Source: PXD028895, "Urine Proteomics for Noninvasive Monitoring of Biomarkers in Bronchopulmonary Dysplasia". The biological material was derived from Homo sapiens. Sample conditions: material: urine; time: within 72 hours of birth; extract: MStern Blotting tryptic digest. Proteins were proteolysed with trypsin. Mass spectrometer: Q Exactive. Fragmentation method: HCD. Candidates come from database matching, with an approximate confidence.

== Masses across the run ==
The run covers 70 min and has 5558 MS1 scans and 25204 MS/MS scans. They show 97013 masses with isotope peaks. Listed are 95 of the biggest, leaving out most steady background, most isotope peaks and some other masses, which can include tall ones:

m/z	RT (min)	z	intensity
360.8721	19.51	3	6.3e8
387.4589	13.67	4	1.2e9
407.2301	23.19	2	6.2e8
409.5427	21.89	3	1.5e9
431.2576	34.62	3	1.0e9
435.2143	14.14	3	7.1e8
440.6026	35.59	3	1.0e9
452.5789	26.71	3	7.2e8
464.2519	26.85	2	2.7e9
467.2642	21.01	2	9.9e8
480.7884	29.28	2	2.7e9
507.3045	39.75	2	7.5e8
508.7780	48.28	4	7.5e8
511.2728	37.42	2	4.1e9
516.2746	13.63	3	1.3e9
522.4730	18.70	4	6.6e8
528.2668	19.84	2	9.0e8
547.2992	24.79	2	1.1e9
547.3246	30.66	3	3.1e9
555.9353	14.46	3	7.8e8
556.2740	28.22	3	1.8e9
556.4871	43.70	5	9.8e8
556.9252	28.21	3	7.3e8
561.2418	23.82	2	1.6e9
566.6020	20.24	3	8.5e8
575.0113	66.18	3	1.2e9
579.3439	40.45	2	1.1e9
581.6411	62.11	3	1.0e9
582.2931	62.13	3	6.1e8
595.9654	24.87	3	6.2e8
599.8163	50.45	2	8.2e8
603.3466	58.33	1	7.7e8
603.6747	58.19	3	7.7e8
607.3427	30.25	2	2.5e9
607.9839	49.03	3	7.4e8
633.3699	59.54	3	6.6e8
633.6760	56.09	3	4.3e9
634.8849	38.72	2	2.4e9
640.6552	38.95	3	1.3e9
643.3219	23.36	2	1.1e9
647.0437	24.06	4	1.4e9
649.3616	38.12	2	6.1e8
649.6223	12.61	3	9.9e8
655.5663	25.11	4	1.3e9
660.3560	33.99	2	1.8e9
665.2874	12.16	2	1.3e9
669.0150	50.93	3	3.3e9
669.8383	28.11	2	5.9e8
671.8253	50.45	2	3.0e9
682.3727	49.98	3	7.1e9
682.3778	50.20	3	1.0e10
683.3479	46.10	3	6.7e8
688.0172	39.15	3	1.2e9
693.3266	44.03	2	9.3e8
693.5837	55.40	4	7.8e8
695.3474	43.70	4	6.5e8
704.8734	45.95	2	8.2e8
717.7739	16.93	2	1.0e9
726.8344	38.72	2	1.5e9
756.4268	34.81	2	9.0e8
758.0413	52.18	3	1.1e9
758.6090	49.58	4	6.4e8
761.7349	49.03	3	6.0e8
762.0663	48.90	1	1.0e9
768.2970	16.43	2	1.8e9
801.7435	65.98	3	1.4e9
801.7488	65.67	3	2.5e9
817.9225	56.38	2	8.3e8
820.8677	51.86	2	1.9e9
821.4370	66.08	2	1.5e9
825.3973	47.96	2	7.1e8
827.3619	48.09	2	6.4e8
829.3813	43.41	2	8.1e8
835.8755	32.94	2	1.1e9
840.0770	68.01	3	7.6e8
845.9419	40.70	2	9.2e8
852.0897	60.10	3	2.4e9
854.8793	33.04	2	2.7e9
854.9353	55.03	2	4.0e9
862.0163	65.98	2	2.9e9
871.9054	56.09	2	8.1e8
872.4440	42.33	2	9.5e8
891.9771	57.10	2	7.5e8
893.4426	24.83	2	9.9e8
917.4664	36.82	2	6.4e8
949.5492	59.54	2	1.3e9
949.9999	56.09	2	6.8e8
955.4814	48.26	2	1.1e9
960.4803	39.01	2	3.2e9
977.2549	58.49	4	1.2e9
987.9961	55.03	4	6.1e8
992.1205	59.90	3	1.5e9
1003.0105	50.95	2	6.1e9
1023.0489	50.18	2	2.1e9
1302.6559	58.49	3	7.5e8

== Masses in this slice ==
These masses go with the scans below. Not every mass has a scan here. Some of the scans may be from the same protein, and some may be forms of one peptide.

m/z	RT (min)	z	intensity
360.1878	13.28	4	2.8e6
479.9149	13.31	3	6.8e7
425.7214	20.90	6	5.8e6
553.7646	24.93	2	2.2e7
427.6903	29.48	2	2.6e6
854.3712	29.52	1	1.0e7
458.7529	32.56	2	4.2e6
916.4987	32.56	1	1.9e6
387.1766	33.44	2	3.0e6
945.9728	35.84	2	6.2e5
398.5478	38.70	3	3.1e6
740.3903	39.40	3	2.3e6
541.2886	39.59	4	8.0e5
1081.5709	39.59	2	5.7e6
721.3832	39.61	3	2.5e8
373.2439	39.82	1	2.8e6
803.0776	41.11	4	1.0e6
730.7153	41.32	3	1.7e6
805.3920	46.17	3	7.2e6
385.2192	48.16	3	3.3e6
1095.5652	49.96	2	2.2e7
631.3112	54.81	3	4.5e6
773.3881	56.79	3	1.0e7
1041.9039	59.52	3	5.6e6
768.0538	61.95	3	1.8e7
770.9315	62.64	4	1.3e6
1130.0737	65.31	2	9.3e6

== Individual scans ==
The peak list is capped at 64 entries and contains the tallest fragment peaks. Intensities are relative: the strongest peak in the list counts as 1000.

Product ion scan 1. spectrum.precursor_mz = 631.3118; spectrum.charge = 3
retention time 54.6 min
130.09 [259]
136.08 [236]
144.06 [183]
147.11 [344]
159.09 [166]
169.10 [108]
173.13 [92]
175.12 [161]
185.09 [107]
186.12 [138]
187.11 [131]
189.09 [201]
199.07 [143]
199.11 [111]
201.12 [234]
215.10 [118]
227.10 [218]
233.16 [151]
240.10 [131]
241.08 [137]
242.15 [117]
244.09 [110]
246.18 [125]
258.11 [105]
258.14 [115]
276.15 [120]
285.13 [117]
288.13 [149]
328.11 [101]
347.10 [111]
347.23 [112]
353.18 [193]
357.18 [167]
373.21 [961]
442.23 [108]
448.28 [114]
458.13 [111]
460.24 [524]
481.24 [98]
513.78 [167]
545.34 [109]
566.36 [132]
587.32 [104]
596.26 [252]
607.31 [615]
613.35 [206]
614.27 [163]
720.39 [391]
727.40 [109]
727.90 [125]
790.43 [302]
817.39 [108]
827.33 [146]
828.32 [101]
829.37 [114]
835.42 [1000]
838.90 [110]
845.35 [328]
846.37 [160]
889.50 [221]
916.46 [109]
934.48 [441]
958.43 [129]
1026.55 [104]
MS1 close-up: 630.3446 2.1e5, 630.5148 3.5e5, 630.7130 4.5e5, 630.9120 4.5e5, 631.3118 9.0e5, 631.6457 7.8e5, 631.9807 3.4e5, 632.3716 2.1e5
Possible peptides: not identified

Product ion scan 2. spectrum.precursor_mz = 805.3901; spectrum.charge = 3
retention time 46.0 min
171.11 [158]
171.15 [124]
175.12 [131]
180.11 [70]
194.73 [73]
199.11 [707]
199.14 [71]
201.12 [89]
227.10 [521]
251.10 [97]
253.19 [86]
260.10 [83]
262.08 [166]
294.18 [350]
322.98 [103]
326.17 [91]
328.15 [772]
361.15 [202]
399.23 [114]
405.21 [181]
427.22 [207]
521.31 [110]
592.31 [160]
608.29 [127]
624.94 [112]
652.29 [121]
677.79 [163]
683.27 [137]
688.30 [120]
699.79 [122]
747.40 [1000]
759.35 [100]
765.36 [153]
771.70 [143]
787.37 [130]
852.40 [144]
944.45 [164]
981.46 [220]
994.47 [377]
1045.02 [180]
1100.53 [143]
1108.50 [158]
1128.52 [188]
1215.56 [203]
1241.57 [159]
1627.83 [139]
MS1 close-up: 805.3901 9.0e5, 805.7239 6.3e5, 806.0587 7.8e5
Possible peptides:
#1 TPEVTC[+57.0215]VVVDVSHEDPEVQFK (almost certain, 99%)
From: Immunoglobulin heavy constant gamma 3 (IGHG3, P01860)
Identified fragments:
294.18 y2
521.31 y4
747.40 y6
1128.52 y9
1215.56 y10
994.47 y17++
199.11 b2
328.15 b3
427.22 b4
688.30 b6
787.37 b7
1100.53 b10
405.21 y3-NH3
171.11 a2
171.15 int. VV-CO
199.14 int. VV
201.12 int. VT
227.10 int. PE
260.10 int. C[+57.0215]V
262.08 int. TC[+57.0215]
326.17 int. PEV
361.15 int. VTC[+57.0215]

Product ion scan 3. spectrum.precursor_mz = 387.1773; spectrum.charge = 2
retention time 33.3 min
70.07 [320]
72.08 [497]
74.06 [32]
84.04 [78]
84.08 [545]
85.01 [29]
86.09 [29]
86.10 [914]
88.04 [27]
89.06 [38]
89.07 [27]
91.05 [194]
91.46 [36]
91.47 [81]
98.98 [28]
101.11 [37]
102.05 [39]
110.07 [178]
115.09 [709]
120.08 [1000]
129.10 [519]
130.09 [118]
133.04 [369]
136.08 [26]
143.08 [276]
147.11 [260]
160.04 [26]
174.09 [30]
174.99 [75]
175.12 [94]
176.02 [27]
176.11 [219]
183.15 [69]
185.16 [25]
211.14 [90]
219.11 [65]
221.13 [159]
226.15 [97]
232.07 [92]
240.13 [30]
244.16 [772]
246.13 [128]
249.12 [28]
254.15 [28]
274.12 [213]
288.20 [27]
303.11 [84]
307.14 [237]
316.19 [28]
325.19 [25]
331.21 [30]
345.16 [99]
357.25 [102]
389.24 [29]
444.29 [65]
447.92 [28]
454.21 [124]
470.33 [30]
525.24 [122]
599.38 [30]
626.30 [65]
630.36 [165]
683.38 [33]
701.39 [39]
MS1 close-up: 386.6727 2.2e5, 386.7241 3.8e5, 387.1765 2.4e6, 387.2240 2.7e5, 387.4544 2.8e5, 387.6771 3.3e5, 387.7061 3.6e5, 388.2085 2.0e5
Possible peptides: not identified

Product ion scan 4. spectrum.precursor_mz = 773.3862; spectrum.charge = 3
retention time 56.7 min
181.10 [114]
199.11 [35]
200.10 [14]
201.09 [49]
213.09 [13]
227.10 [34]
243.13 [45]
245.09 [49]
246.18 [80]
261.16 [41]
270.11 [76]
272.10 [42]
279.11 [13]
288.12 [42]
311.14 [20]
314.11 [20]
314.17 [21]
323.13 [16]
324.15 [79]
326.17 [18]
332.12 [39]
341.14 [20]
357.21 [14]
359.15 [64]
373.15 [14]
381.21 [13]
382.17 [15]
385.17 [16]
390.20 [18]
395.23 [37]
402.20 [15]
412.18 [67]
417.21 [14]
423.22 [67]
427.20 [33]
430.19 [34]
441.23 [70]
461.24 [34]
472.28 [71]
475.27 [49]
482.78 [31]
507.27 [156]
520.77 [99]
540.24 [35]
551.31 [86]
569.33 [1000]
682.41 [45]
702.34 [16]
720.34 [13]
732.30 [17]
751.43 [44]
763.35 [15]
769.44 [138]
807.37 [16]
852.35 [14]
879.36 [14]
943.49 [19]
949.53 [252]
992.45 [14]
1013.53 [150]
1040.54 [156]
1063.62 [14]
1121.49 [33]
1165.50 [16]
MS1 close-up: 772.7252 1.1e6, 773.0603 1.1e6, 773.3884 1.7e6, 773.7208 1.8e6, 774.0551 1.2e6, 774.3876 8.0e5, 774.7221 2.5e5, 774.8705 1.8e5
Possible peptides: not identified

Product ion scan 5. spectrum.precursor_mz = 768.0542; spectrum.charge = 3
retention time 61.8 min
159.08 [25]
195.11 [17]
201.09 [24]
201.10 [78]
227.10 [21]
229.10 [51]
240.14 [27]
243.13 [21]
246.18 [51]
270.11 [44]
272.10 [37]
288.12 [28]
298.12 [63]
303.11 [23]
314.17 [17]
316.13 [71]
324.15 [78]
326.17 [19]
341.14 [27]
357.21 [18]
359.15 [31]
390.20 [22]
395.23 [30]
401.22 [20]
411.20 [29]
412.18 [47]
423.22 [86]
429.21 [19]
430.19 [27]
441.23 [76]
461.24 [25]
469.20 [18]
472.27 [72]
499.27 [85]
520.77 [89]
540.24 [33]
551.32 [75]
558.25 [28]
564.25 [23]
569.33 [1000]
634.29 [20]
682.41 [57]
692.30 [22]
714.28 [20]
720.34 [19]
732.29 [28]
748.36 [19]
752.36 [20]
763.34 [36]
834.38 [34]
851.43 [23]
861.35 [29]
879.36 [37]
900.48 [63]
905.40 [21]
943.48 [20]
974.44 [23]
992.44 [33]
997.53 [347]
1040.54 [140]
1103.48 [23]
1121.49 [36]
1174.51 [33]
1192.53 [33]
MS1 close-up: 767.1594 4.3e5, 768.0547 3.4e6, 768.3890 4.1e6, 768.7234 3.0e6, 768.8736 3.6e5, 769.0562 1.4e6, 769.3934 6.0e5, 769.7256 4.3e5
Possible peptides: no confident match

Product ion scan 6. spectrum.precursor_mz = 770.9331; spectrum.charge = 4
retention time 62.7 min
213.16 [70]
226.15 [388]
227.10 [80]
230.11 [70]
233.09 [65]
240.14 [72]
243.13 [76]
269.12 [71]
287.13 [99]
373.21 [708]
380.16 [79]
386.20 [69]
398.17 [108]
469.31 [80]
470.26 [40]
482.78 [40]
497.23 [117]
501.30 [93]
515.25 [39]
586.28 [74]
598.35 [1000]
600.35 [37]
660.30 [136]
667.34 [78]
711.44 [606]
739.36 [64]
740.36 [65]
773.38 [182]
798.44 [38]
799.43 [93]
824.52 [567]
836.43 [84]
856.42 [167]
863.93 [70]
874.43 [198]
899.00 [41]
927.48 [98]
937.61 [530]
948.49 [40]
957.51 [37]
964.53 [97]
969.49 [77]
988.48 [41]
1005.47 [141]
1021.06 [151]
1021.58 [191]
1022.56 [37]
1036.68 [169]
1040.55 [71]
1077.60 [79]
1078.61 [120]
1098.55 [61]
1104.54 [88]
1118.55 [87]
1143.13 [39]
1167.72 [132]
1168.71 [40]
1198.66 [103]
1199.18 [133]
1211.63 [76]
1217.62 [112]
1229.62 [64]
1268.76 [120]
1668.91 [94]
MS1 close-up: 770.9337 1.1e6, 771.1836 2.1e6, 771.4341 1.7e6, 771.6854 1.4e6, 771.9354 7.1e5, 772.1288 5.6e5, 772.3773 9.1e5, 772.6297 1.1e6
Possible peptides:
#1 VAEGTQVLELPFKGDDITMVLILPKPEK (almost certain, 99%)
From: Antithrombin-III (SERPINC1, P01008)
Identified fragments:
373.21 y3
501.30 y4
598.35 y5
711.44 y6
824.52 y7
937.61 y8
469.31 y8++
1036.68 y9
1167.72 y10
1268.76 y11
1668.91 y15
899.00 y16++
1021.06 y18++
1077.60 y19++
1198.66 y21++
586.28 b6
798.44 b8
927.48 b9
1040.55 b10
957.51 b18++
667.34 b7-H2O
1022.56 b10-H2O
948.49 b18-H2O++
213.16 int. VL
226.15 int. PK
227.10 int. PE
230.11 int. TQ
233.09 int. TM
243.13 int. LE
269.12 int. GTQ-H2O
287.13 int. GTQ
386.20 int. GTQV
470.26 int. QVLE
660.30 int. PFKGDD

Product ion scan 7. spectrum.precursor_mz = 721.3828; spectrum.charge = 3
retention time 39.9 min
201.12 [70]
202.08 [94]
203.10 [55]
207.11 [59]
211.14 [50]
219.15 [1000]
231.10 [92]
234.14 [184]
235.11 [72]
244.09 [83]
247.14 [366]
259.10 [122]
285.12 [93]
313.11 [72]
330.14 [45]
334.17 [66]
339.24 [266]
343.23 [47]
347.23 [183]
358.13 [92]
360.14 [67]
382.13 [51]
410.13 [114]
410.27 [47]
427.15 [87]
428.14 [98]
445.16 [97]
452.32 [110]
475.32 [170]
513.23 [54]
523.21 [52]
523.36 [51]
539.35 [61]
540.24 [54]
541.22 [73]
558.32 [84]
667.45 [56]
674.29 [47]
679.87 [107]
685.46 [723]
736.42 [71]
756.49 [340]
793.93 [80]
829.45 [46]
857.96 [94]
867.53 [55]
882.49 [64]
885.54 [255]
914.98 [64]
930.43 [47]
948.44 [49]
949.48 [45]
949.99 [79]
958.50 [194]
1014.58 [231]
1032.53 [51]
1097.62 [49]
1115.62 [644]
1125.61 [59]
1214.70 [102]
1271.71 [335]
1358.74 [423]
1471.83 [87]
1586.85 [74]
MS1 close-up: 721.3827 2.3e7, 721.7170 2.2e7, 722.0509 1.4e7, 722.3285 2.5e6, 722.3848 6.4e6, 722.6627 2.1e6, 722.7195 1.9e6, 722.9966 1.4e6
Possible peptides:
#1 VFSNGADLSGVTEEAPLKLSK (almost certain, 99%)
From: Alpha-1-antitrypsin (SERPINA1, P01009)
Identified fragments:
234.14 y2
347.23 y3
475.32 y4
685.46 y6
343.23 y6++
756.49 y7
885.54 y8
1014.58 y9
1115.62 y10
558.32 y10++
1214.70 y11
1271.71 y12
1358.74 y13
679.87 y13++
1471.83 y14
736.42 y14++
1586.85 y15
793.93 y15++
829.45 y16++
857.96 y17++
914.98 y18++
958.50 y19++
247.14 b2
334.17 b3
948.44 b10
667.45 y6-H2O
867.53 y8-H2O
1097.62 y10-H2O
949.48 y19-H2O++
949.99 y19-NH3++
930.43 b10-H2O
219.15 a2
201.12 int. LS
202.08 int. SN
203.10 int. TE-CO
207.11 int. FS-CO
211.14 int. PL
231.10 int. TE
235.11 int. FS
244.09 int. GAD
259.10 int. SNG
330.14 int. SNGA
339.24 int. PLK
358.13 int. NGAD
360.14 int. TEE
410.27 int. APLK
452.32 int. PLKL
539.35 int. PLKLS

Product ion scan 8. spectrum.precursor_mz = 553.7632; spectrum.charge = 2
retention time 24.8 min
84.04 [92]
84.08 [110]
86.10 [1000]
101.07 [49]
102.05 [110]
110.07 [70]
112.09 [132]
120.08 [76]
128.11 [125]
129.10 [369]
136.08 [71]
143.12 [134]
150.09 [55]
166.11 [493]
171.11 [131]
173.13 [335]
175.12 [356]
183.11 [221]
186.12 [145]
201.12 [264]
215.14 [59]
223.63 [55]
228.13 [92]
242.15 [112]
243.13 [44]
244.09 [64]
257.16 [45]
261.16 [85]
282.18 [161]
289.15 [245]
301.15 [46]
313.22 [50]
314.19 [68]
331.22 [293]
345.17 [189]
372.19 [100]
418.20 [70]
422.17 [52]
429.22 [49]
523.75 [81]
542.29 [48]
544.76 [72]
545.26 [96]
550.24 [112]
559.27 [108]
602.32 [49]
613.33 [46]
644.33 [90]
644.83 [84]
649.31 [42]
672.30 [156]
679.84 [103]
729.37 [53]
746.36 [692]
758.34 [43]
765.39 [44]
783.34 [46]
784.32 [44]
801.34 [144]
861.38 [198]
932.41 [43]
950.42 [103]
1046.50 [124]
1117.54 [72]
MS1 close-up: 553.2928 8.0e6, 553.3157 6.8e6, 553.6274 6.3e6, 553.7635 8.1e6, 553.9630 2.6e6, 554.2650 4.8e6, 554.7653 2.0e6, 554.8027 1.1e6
Possible peptides:
#1 [+27.9949]-FLENEDRR (highly likely, 85%)
From: Alpha-1-antitrypsin (SERPINA1, P01009)
Identified fragments:
175.12 y1
331.22 y2
345.17 y5++
289.15 b2
418.20 b3
932.41 b7
314.19 y2-NH3
429.22 y3-NH3
672.30 y5-NH3
801.34 y6-NH3
261.16 a2
544.76 precursor-H2O++
84.04 imm(E-H2O)
86.10 imm(L/I)
102.05 imm(E)
112.09 imm(R-NH3)
120.08 imm(F)
545.26 precursor-H2O++ M+1

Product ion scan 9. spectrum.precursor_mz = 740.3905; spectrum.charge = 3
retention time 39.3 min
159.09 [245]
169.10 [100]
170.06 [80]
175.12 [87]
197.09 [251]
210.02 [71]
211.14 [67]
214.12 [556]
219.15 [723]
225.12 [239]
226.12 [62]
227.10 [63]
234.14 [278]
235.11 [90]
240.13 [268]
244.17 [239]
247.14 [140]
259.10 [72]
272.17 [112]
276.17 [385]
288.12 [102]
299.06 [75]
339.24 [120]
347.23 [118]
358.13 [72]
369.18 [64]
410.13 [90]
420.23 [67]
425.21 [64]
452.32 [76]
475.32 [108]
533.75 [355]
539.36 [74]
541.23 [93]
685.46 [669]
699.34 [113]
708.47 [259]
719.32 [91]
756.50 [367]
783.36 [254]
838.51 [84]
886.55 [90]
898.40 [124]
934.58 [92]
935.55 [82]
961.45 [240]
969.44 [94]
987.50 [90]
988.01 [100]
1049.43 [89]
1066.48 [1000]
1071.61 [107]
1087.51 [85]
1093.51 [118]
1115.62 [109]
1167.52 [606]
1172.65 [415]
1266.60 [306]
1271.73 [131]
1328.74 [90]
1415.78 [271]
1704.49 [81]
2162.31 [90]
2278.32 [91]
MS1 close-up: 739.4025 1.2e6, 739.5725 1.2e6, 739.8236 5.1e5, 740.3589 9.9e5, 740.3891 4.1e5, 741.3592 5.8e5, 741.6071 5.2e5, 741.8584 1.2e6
Possible peptides:
#1 VFSNGADLSGVTEE[+57.0215]APLKLSK (about even, 40%)
#2 VFSNGADLSGVTE[+57.0215]EAPLKLSK (less likely, 35%)
Positional isomers that this scan does not fully resolve.
From: Alpha-1-antitrypsin (SERPINA1, P01009), if the peptide is right
Identified fragments for the first candidate:
234.14 y2
347.23 y3
475.32 y4
685.46 y6
756.50 y7
1071.61 y9
1172.65 y10
1271.73 y11
1328.74 y12
1415.78 y13
247.14 b2
219.15 a2
259.10 int. SNG
339.24 int. PLK
358.13 int. NGAD
452.32 int. PLKL

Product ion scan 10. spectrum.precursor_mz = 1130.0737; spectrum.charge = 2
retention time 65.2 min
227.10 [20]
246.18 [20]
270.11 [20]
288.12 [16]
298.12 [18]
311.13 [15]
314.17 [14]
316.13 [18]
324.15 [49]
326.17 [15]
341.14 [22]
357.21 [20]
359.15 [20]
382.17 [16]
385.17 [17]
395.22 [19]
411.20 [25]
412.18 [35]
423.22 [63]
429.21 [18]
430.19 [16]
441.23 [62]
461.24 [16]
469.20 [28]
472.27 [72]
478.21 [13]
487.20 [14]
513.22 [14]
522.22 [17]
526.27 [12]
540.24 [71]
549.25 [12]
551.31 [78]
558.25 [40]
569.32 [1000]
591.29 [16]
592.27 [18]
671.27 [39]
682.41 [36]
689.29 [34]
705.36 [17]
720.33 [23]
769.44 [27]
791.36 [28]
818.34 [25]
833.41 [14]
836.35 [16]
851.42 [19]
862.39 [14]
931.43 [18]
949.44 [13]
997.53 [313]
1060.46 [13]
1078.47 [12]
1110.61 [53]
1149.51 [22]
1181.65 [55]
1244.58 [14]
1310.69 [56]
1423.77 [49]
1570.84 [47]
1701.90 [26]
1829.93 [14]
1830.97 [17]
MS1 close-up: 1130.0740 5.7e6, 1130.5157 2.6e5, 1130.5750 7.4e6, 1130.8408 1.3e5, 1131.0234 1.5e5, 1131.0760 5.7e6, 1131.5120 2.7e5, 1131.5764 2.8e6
Possible peptides:
#1 GTEAAGAMFLEAIPMSIPPEVK (almost certain, 99%)
From: Alpha-1-antitrypsin (SERPINA1, P01009)
Identified fragments:
246.18 y2
472.27 y4
569.32 y5
682.41 y6
769.44 y7
997.53 y9
1110.61 y10
1181.65 y11
1310.69 y12
1423.77 y13
1570.84 y14
1829.93 y17
288.12 b3
359.15 b4
430.19 b5
558.25 b7
689.29 b8
836.35 b9
949.44 b10
1078.47 b11
1149.51 b12
357.21 y3-H2O
551.31 y5-H2O
270.11 b3-H2O
341.14 b4-H2O
412.18 b5-H2O
469.20 b6-H2O
540.24 b7-H2O
671.27 b8-H2O
818.34 b9-H2O
931.43 b10-H2O
1060.46 b11-H2O
1244.58 b13-H2O
227.10 int. PE
298.12 int. PMS-H2O
314.17 int. LEA
316.13 int. PMS
324.15 int. PPE
395.22 int. SIPP
423.22 int. PPEV
429.21 int. IPMS
461.24 int. FLEA
526.27 int. PMSIP

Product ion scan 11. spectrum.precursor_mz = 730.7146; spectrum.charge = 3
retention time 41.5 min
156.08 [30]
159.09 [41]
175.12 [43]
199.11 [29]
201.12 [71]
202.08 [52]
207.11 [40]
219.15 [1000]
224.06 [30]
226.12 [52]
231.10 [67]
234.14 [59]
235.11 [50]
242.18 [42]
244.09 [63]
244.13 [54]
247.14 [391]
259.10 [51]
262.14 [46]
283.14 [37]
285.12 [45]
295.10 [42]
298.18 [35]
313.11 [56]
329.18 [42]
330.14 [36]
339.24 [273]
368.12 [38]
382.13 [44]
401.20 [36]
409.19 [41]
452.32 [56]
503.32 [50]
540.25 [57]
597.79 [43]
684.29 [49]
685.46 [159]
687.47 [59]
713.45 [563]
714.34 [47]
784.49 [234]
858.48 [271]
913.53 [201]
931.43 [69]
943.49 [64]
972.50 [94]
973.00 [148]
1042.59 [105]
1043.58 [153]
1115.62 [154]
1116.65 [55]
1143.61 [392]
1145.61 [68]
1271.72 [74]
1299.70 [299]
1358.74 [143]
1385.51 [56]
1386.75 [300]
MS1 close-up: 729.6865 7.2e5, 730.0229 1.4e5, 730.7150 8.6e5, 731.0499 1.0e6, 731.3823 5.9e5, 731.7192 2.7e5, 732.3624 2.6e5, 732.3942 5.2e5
Relative to scan 7, this peptide measures about 28.00 Da heavier. The peaks in common include that scan's b2. Shifted by that mass: that scan's y2 to 262.14, y4 to 503.32, y6 to 713.45, y7 to 784.49, y8 to 913.53.
Possible peptides:
#1 VFSNGADLSGVTEEAPLKLS[+27.9949]K (highly likely, 85%)
From: Alpha-1-antitrypsin (SERPINA1, P01009)
Identified fragments:
262.14 y2
503.32 y4
713.45 y6
784.49 y7
913.53 y8
1042.59 y9
1143.61 y10
1299.70 y12
1386.75 y13
972.50 y19++
247.14 b2
244.13 y2-H2O
931.43 b10-NH3
219.15 a2
201.12 int. LS
202.08 int. SN
207.11 int. FS-CO
231.10 int. TE
235.11 int. FS
244.09 int. GAD
259.10 int. SNG
330.14 int. SNGA
339.24 int. PLK
452.32 int. PLKL
973.00 y19++ M+1

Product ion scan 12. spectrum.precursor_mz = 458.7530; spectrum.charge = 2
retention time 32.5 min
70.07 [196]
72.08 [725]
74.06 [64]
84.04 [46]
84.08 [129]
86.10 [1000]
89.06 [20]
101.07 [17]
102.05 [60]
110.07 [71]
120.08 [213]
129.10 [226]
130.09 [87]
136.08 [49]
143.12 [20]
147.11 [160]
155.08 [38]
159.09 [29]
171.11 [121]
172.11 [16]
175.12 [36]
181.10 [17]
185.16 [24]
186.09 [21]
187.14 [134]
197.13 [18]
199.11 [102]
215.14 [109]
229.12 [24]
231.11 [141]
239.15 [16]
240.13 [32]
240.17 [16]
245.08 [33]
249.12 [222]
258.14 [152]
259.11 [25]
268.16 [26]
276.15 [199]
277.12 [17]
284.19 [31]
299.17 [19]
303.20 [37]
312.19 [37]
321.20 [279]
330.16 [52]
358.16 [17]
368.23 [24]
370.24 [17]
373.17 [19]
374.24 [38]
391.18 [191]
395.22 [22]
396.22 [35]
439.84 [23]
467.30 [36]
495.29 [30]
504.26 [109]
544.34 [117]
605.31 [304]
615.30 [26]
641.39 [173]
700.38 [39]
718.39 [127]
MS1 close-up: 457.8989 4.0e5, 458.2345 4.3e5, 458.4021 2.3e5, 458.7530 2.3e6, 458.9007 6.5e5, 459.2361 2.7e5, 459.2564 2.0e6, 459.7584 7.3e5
Possible peptides:
#1 [+27.9949]-AVLTIDEK (highly likely, 85%)
From: Alpha-1-antitrypsin (SERPINA1, P01009) (or a close relative)
Identified fragments:
147.11 y1
276.15 y2
391.18 y3
504.26 y4
605.31 y5
718.39 y6
199.11 b2
312.19 b3
129.10 y1-H2O
130.09 y1-NH3
258.14 y2-H2O
373.17 y3-H2O
700.38 y6-H2O
181.10 b2-H2O
395.22 b4-H2O
171.11 a2
284.19 a3
187.14 int. LT-CO
197.13 int. LT-H2O
215.14 int. LT
229.12 int. ID
245.08 int. DE
330.16 int. TID
358.16 int. IDE
72.08 imm(V)
74.06 imm(T)
84.04 imm(E-H2O)
84.08 imm(K-NH3)
86.10 imm(L/I)
102.05 imm(E)

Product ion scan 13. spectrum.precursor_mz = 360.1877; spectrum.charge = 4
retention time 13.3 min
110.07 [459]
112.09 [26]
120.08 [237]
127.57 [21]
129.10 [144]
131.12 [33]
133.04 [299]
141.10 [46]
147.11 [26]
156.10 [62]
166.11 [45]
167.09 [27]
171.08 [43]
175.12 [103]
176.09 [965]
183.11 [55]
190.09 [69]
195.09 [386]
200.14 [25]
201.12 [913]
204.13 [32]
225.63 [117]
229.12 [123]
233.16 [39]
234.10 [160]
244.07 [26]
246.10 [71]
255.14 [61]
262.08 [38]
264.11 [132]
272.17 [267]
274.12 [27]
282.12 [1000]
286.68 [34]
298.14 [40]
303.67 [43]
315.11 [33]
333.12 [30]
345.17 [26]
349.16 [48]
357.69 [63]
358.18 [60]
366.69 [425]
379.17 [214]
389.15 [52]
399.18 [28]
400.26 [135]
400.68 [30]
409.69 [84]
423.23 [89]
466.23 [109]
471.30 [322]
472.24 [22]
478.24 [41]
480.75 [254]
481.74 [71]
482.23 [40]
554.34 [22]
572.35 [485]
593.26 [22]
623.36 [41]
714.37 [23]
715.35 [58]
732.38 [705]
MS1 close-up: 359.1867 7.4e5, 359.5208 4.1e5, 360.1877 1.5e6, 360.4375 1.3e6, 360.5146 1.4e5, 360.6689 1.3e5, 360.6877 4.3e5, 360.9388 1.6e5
Possible peptides:
#1 HGSPVDIC[+57.0215]TAKPR (almost certain, 99%)
From: Antithrombin-III (SERPINC1, P01008)
Identified fragments:
175.12 y1
272.17 y2
400.26 y3
471.30 y4
572.35 y5
286.68 y5++
732.38 y6
366.69 y6++
423.23 y7++
480.75 y8++
195.09 b2
282.12 b3
379.17 b4
190.09 b4++
478.24 b5
593.26 b6
255.14 y2-NH3
554.34 y5-H2O
714.37 y6-H2O
715.35 y6-NH3
357.69 y6-H2O++
358.18 y6-NH3++
472.24 y8-NH3++
264.11 b3-H2O
167.09 a2
200.14 int. AK
201.12 int. DI-CO
229.12 int. DI
244.07 int. C[+57.0215]T-H2O
262.08 int. C[+57.0215]T
274.12 int. IC[+57.0215]
315.11 int. C[+57.0215]TA-H2O
333.12 int. C[+57.0215]TA
389.15 int. DIC[+57.0215]
399.18 int. SPVD
110.07 imm(H)
112.09 imm(R-NH3)
133.04 imm(C(cam))

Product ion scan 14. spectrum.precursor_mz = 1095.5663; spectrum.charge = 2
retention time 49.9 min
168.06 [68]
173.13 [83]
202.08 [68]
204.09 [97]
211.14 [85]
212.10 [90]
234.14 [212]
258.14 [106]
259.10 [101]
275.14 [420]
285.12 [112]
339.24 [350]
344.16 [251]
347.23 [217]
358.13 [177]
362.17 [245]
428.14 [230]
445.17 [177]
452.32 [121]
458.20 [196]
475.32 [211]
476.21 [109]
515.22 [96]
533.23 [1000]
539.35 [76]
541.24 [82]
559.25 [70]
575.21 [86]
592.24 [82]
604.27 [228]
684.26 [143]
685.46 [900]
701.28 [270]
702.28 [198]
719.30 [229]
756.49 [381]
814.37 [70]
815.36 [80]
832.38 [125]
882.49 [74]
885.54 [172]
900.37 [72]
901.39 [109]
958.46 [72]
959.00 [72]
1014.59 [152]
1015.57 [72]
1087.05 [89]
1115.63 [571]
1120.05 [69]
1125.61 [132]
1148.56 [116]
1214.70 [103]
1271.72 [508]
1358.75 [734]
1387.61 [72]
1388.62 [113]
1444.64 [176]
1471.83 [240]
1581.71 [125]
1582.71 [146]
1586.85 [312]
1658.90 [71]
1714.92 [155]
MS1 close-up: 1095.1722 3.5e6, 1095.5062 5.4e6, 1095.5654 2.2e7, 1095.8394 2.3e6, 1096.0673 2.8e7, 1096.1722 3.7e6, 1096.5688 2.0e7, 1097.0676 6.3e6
Against scan 7, the neutral mass is about 27.99 Da heavier. Recurring here: scan 7's y8, y9, y10, y11, y12, y13, y14 and y15. Shifted by that mass: scan 7's b2 to 275.14, b3 to 362.17.
Possible peptides:
#1 [+27.9949]-VFSNGADLSGVTEEAPLKLSK (more likely than not, 75%)
From: Alpha-1-antitrypsin (SERPINA1, P01009), if the peptide is right
Identified fragments:
234.14 y2
347.23 y3
475.32 y4
685.46 y6
756.49 y7
885.54 y8
1014.59 y9
1115.63 y10
1214.70 y11
1271.72 y12
1358.75 y13
1471.83 y14
1586.85 y15
1714.92 y17
275.14 b2
362.17 b3
476.21 b4
533.23 b5
604.27 b6
719.30 b7
832.38 b8
344.16 b3-H2O
458.20 b4-H2O
515.22 b5-H2O
701.28 b7-H2O
702.28 b7-NH3
814.37 b8-H2O
815.36 b8-NH3
1087.05 precursor-NH3++
202.08 int. SN
211.14 int. PL
258.14 int. LSG
259.10 int. SNG
339.24 int. PLK
358.13 int. NGAD
452.32 int. PLKL
539.35 int. PLKLS

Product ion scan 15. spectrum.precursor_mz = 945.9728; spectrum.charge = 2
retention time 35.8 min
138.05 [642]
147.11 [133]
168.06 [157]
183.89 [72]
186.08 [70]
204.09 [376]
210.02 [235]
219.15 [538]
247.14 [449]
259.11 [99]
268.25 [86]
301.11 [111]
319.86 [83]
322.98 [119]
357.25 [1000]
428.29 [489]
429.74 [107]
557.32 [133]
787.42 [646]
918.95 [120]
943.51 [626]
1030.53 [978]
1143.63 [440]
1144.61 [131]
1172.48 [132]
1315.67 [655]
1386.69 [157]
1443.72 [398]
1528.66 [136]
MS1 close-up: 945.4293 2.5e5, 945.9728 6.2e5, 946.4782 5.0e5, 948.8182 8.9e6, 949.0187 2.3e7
Against scan 7, this peptide measures about 271.20 Da lighter. The peaks in common include scan 7's b2. Moved by the same mass: that scan's y11 to 943.51 (y9 here), y15 to 1315.67 (y12 here).
Possible peptides:
#1 VFSNGAD[+57.0215]LSGVTEEAPLK (highly likely, 90%)
From: Alpha-1-antitrypsin (SERPINA1, P01009)
Identified fragments:
147.11 y1
357.25 y3
428.29 y4
557.32 y5
787.42 y7
943.51 y9
1030.53 y10
1143.63 y11
1315.67 y12
1386.69 y13
1443.72 y14
247.14 b2
219.15 a2
259.11 int. SNG
301.11 int. GAD[+57.0215]

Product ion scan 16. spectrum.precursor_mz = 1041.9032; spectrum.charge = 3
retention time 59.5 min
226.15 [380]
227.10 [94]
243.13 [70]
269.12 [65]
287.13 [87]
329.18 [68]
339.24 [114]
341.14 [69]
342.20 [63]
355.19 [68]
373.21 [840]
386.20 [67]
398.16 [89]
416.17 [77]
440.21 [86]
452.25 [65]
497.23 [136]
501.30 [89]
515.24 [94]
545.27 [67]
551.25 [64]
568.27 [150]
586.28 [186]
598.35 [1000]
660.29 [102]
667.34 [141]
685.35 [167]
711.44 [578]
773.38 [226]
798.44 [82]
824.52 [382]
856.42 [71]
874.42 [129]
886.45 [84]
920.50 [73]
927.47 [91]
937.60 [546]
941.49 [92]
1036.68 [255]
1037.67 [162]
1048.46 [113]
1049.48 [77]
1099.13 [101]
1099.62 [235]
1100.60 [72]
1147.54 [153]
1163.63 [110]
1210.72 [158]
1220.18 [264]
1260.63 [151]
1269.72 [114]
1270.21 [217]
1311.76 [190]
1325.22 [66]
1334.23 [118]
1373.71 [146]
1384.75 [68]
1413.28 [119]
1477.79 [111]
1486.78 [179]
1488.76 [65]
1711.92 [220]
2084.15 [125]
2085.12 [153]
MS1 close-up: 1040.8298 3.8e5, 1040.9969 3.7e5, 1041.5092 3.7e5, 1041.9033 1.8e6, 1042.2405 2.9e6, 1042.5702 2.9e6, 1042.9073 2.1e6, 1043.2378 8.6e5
Possible peptides: none found

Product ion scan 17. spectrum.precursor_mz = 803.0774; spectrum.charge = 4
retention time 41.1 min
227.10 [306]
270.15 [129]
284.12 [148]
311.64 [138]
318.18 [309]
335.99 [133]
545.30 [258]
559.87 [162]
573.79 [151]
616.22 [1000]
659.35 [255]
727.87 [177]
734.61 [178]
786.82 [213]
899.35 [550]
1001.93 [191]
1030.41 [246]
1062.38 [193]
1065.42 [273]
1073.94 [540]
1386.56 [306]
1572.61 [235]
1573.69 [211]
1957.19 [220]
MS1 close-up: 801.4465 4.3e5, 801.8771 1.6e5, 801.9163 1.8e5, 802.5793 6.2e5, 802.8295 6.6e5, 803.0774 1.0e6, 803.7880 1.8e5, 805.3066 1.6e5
Possible peptides:
#1 GHFNC[+57.0215]PEGYSGGWWWHDEC[+57.0215]GENNLNGK with an M+2 precursor (highly likely, 90%)
From: Angiopoietin-related protein 3 (ANGPTL3, Q9Y5C1)
Identified fragments:
318.18 y3
545.30 y5
659.35 y6
1386.56 y12
786.82 y13++
616.22 b5
899.35 b8
227.10 int. PE
284.12 int. PEG

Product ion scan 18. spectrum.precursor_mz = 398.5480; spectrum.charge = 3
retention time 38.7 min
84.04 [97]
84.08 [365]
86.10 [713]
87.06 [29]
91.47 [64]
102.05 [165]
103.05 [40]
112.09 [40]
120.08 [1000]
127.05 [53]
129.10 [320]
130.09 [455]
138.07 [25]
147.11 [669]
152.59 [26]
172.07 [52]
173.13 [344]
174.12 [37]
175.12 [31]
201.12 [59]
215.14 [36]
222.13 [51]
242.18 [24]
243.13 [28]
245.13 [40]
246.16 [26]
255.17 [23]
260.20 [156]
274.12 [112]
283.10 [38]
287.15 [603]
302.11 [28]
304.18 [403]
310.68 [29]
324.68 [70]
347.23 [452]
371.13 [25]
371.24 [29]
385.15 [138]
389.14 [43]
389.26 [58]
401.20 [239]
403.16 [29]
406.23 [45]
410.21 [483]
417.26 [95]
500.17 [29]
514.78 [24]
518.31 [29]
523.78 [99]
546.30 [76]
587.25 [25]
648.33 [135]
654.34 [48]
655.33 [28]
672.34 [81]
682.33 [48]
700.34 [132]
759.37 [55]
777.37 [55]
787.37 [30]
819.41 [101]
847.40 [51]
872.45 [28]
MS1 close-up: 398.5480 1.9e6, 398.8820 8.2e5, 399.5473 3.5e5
Possible peptides:
#1 FRIED[-18.0106]GFSLK (highly likely, 90%)
From: Antithrombin-III (SERPINC1, P01008)
Identified fragments:
147.11 y1
260.20 y2
347.23 y3
174.12 y3++
648.33 y6
777.37 y7
523.78 y9++
304.18 b2
152.59 b2++
417.26 b3
546.30 b4
700.34 b6
847.40 b7
129.10 y1-H2O
130.09 y1-NH3
242.18 y2-H2O
759.37 y7-H2O
872.45 y8-H2O
514.78 y9-H2O++
287.15 b2-NH3
682.33 b6-H2O
389.26 a3
518.31 a4
672.34 a6
819.41 a7
173.13 int. SL-CO
201.12 int. SL
215.14 int. IE-CO
243.13 int. IE
302.11 int. D[-18.0106]GF
389.14 int. D[-18.0106]GFS
84.04 imm(E-H2O)
84.08 imm(K-NH3)
86.10 imm(L/I)
102.05 imm(E)
112.09 imm(R-NH3)
120.08 imm(F)

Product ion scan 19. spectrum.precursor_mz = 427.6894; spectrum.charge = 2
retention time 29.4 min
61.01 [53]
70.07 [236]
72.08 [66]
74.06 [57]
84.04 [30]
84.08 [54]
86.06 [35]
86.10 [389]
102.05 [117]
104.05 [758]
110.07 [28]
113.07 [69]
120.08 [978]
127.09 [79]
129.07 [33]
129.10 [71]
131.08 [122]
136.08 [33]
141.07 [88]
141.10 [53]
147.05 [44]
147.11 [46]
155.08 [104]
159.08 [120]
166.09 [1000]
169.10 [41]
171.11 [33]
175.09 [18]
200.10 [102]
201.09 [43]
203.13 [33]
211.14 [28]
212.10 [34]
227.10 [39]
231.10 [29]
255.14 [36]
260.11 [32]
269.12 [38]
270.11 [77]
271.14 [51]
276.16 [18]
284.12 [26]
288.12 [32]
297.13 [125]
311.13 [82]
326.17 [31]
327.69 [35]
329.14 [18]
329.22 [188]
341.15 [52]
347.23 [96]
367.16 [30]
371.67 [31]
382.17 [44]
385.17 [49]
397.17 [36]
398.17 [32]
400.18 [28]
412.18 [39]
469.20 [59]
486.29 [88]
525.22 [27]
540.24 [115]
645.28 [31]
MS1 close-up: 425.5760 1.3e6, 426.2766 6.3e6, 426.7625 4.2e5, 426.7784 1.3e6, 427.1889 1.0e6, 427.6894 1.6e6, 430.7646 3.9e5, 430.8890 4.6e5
Possible peptides:
#1 GTEAAGAMF (highly likely, 95%)
From: Alpha-1-antitrypsin (SERPINA1, P01009)
Identified fragments:
166.09 y1
297.13 y2
159.08 b2
288.12 b3
141.07 b2-H2O
270.11 b3-H2O
341.15 b4-H2O
412.18 b5-H2O
469.20 b6-H2O
540.24 b7-H2O
131.08 a2
129.07 int. AG
200.10 int. AAG
201.09 int. EA
231.10 int. TE
260.11 int. GAM
271.14 int. AAGA
329.14 int. EAAG
74.06 imm(T)
84.04 imm(E-H2O)
102.05 imm(E)
104.05 imm(M)
120.08 imm(F)

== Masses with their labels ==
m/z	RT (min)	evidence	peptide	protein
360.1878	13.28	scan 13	HGSPVDIC[+57.0215]TAKPR	SERPINC1
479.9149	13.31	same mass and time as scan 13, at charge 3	HGSPVDIC[+57.0215]TAKPR	SERPINC1
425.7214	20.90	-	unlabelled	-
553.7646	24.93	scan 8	[+27.9949]-FLENEDRR	SERPINA1
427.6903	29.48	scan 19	GTEAAGAMF	SERPINA1
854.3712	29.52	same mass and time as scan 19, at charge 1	GTEAAGAMF	SERPINA1
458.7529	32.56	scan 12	[+27.9949]-AVLTIDEK	SERPINA1 (or a close relative)
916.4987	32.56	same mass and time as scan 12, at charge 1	[+27.9949]-AVLTIDEK	SERPINA1 (or a close relative)
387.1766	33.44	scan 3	unlabelled	-
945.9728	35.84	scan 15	VFSNGAD[+57.0215]LSGVTEEAPLK	SERPINA1
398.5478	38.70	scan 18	FRIED[-18.0106]GFSLK	SERPINC1
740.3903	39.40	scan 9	VFSNGADLSGVTEE[+57.0215]APLKLSK (only a guess)	SERPINA1, if the peptide is right
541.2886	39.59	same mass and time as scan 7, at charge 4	VFSNGADLSGVTEEAPLKLSK	SERPINA1
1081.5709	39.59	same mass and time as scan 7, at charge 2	VFSNGADLSGVTEEAPLKLSK	SERPINA1
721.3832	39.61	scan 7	VFSNGADLSGVTEEAPLKLSK	SERPINA1
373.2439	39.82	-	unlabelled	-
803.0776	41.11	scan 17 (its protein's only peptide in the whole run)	GHFNC[+57.0215]PEGYSGGWWWHDEC[+57.0215]GENNLNGK with an M+2 precursor	ANGPTL3 (rests on one peptide)
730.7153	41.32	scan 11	VFSNGADLSGVTEEAPLKLS[+27.9949]K	SERPINA1
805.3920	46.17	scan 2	TPEVTC[+57.0215]VVVDVSHEDPEVQFK	IGHG3
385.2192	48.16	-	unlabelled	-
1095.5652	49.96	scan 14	[+27.9949]-VFSNGADLSGVTEEAPLKLSK (uncertain)	SERPINA1, if the peptide is right
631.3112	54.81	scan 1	unlabelled	-
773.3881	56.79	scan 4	unlabelled	-
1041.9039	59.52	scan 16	unlabelled	-
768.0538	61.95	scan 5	unlabelled	-
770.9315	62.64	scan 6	VAEGTQVLELPFKGDDITMVLILPKPEK	SERPINC1
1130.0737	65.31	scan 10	GTEAAGAMFLEAIPMSIPPEVK	SERPINA1

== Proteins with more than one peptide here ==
- Scans 6, 13 and 18: 3 peptides of Antithrombin-III (SERPINC1, P01008). These scans cover residues 33-45, 295-322 and 355-364 of its 464 residues.
- Scans 7, 8, 10, 11, 12, 15 and 19: 6 peptides of Alpha-1-antitrypsin (SERPINA1, P01009). These scans cover residues 299-306, 335-355 and 360-389 of its 418 residues. 1 of the peptides could also come from a close relative. Scans 9 and 14 may belong here too.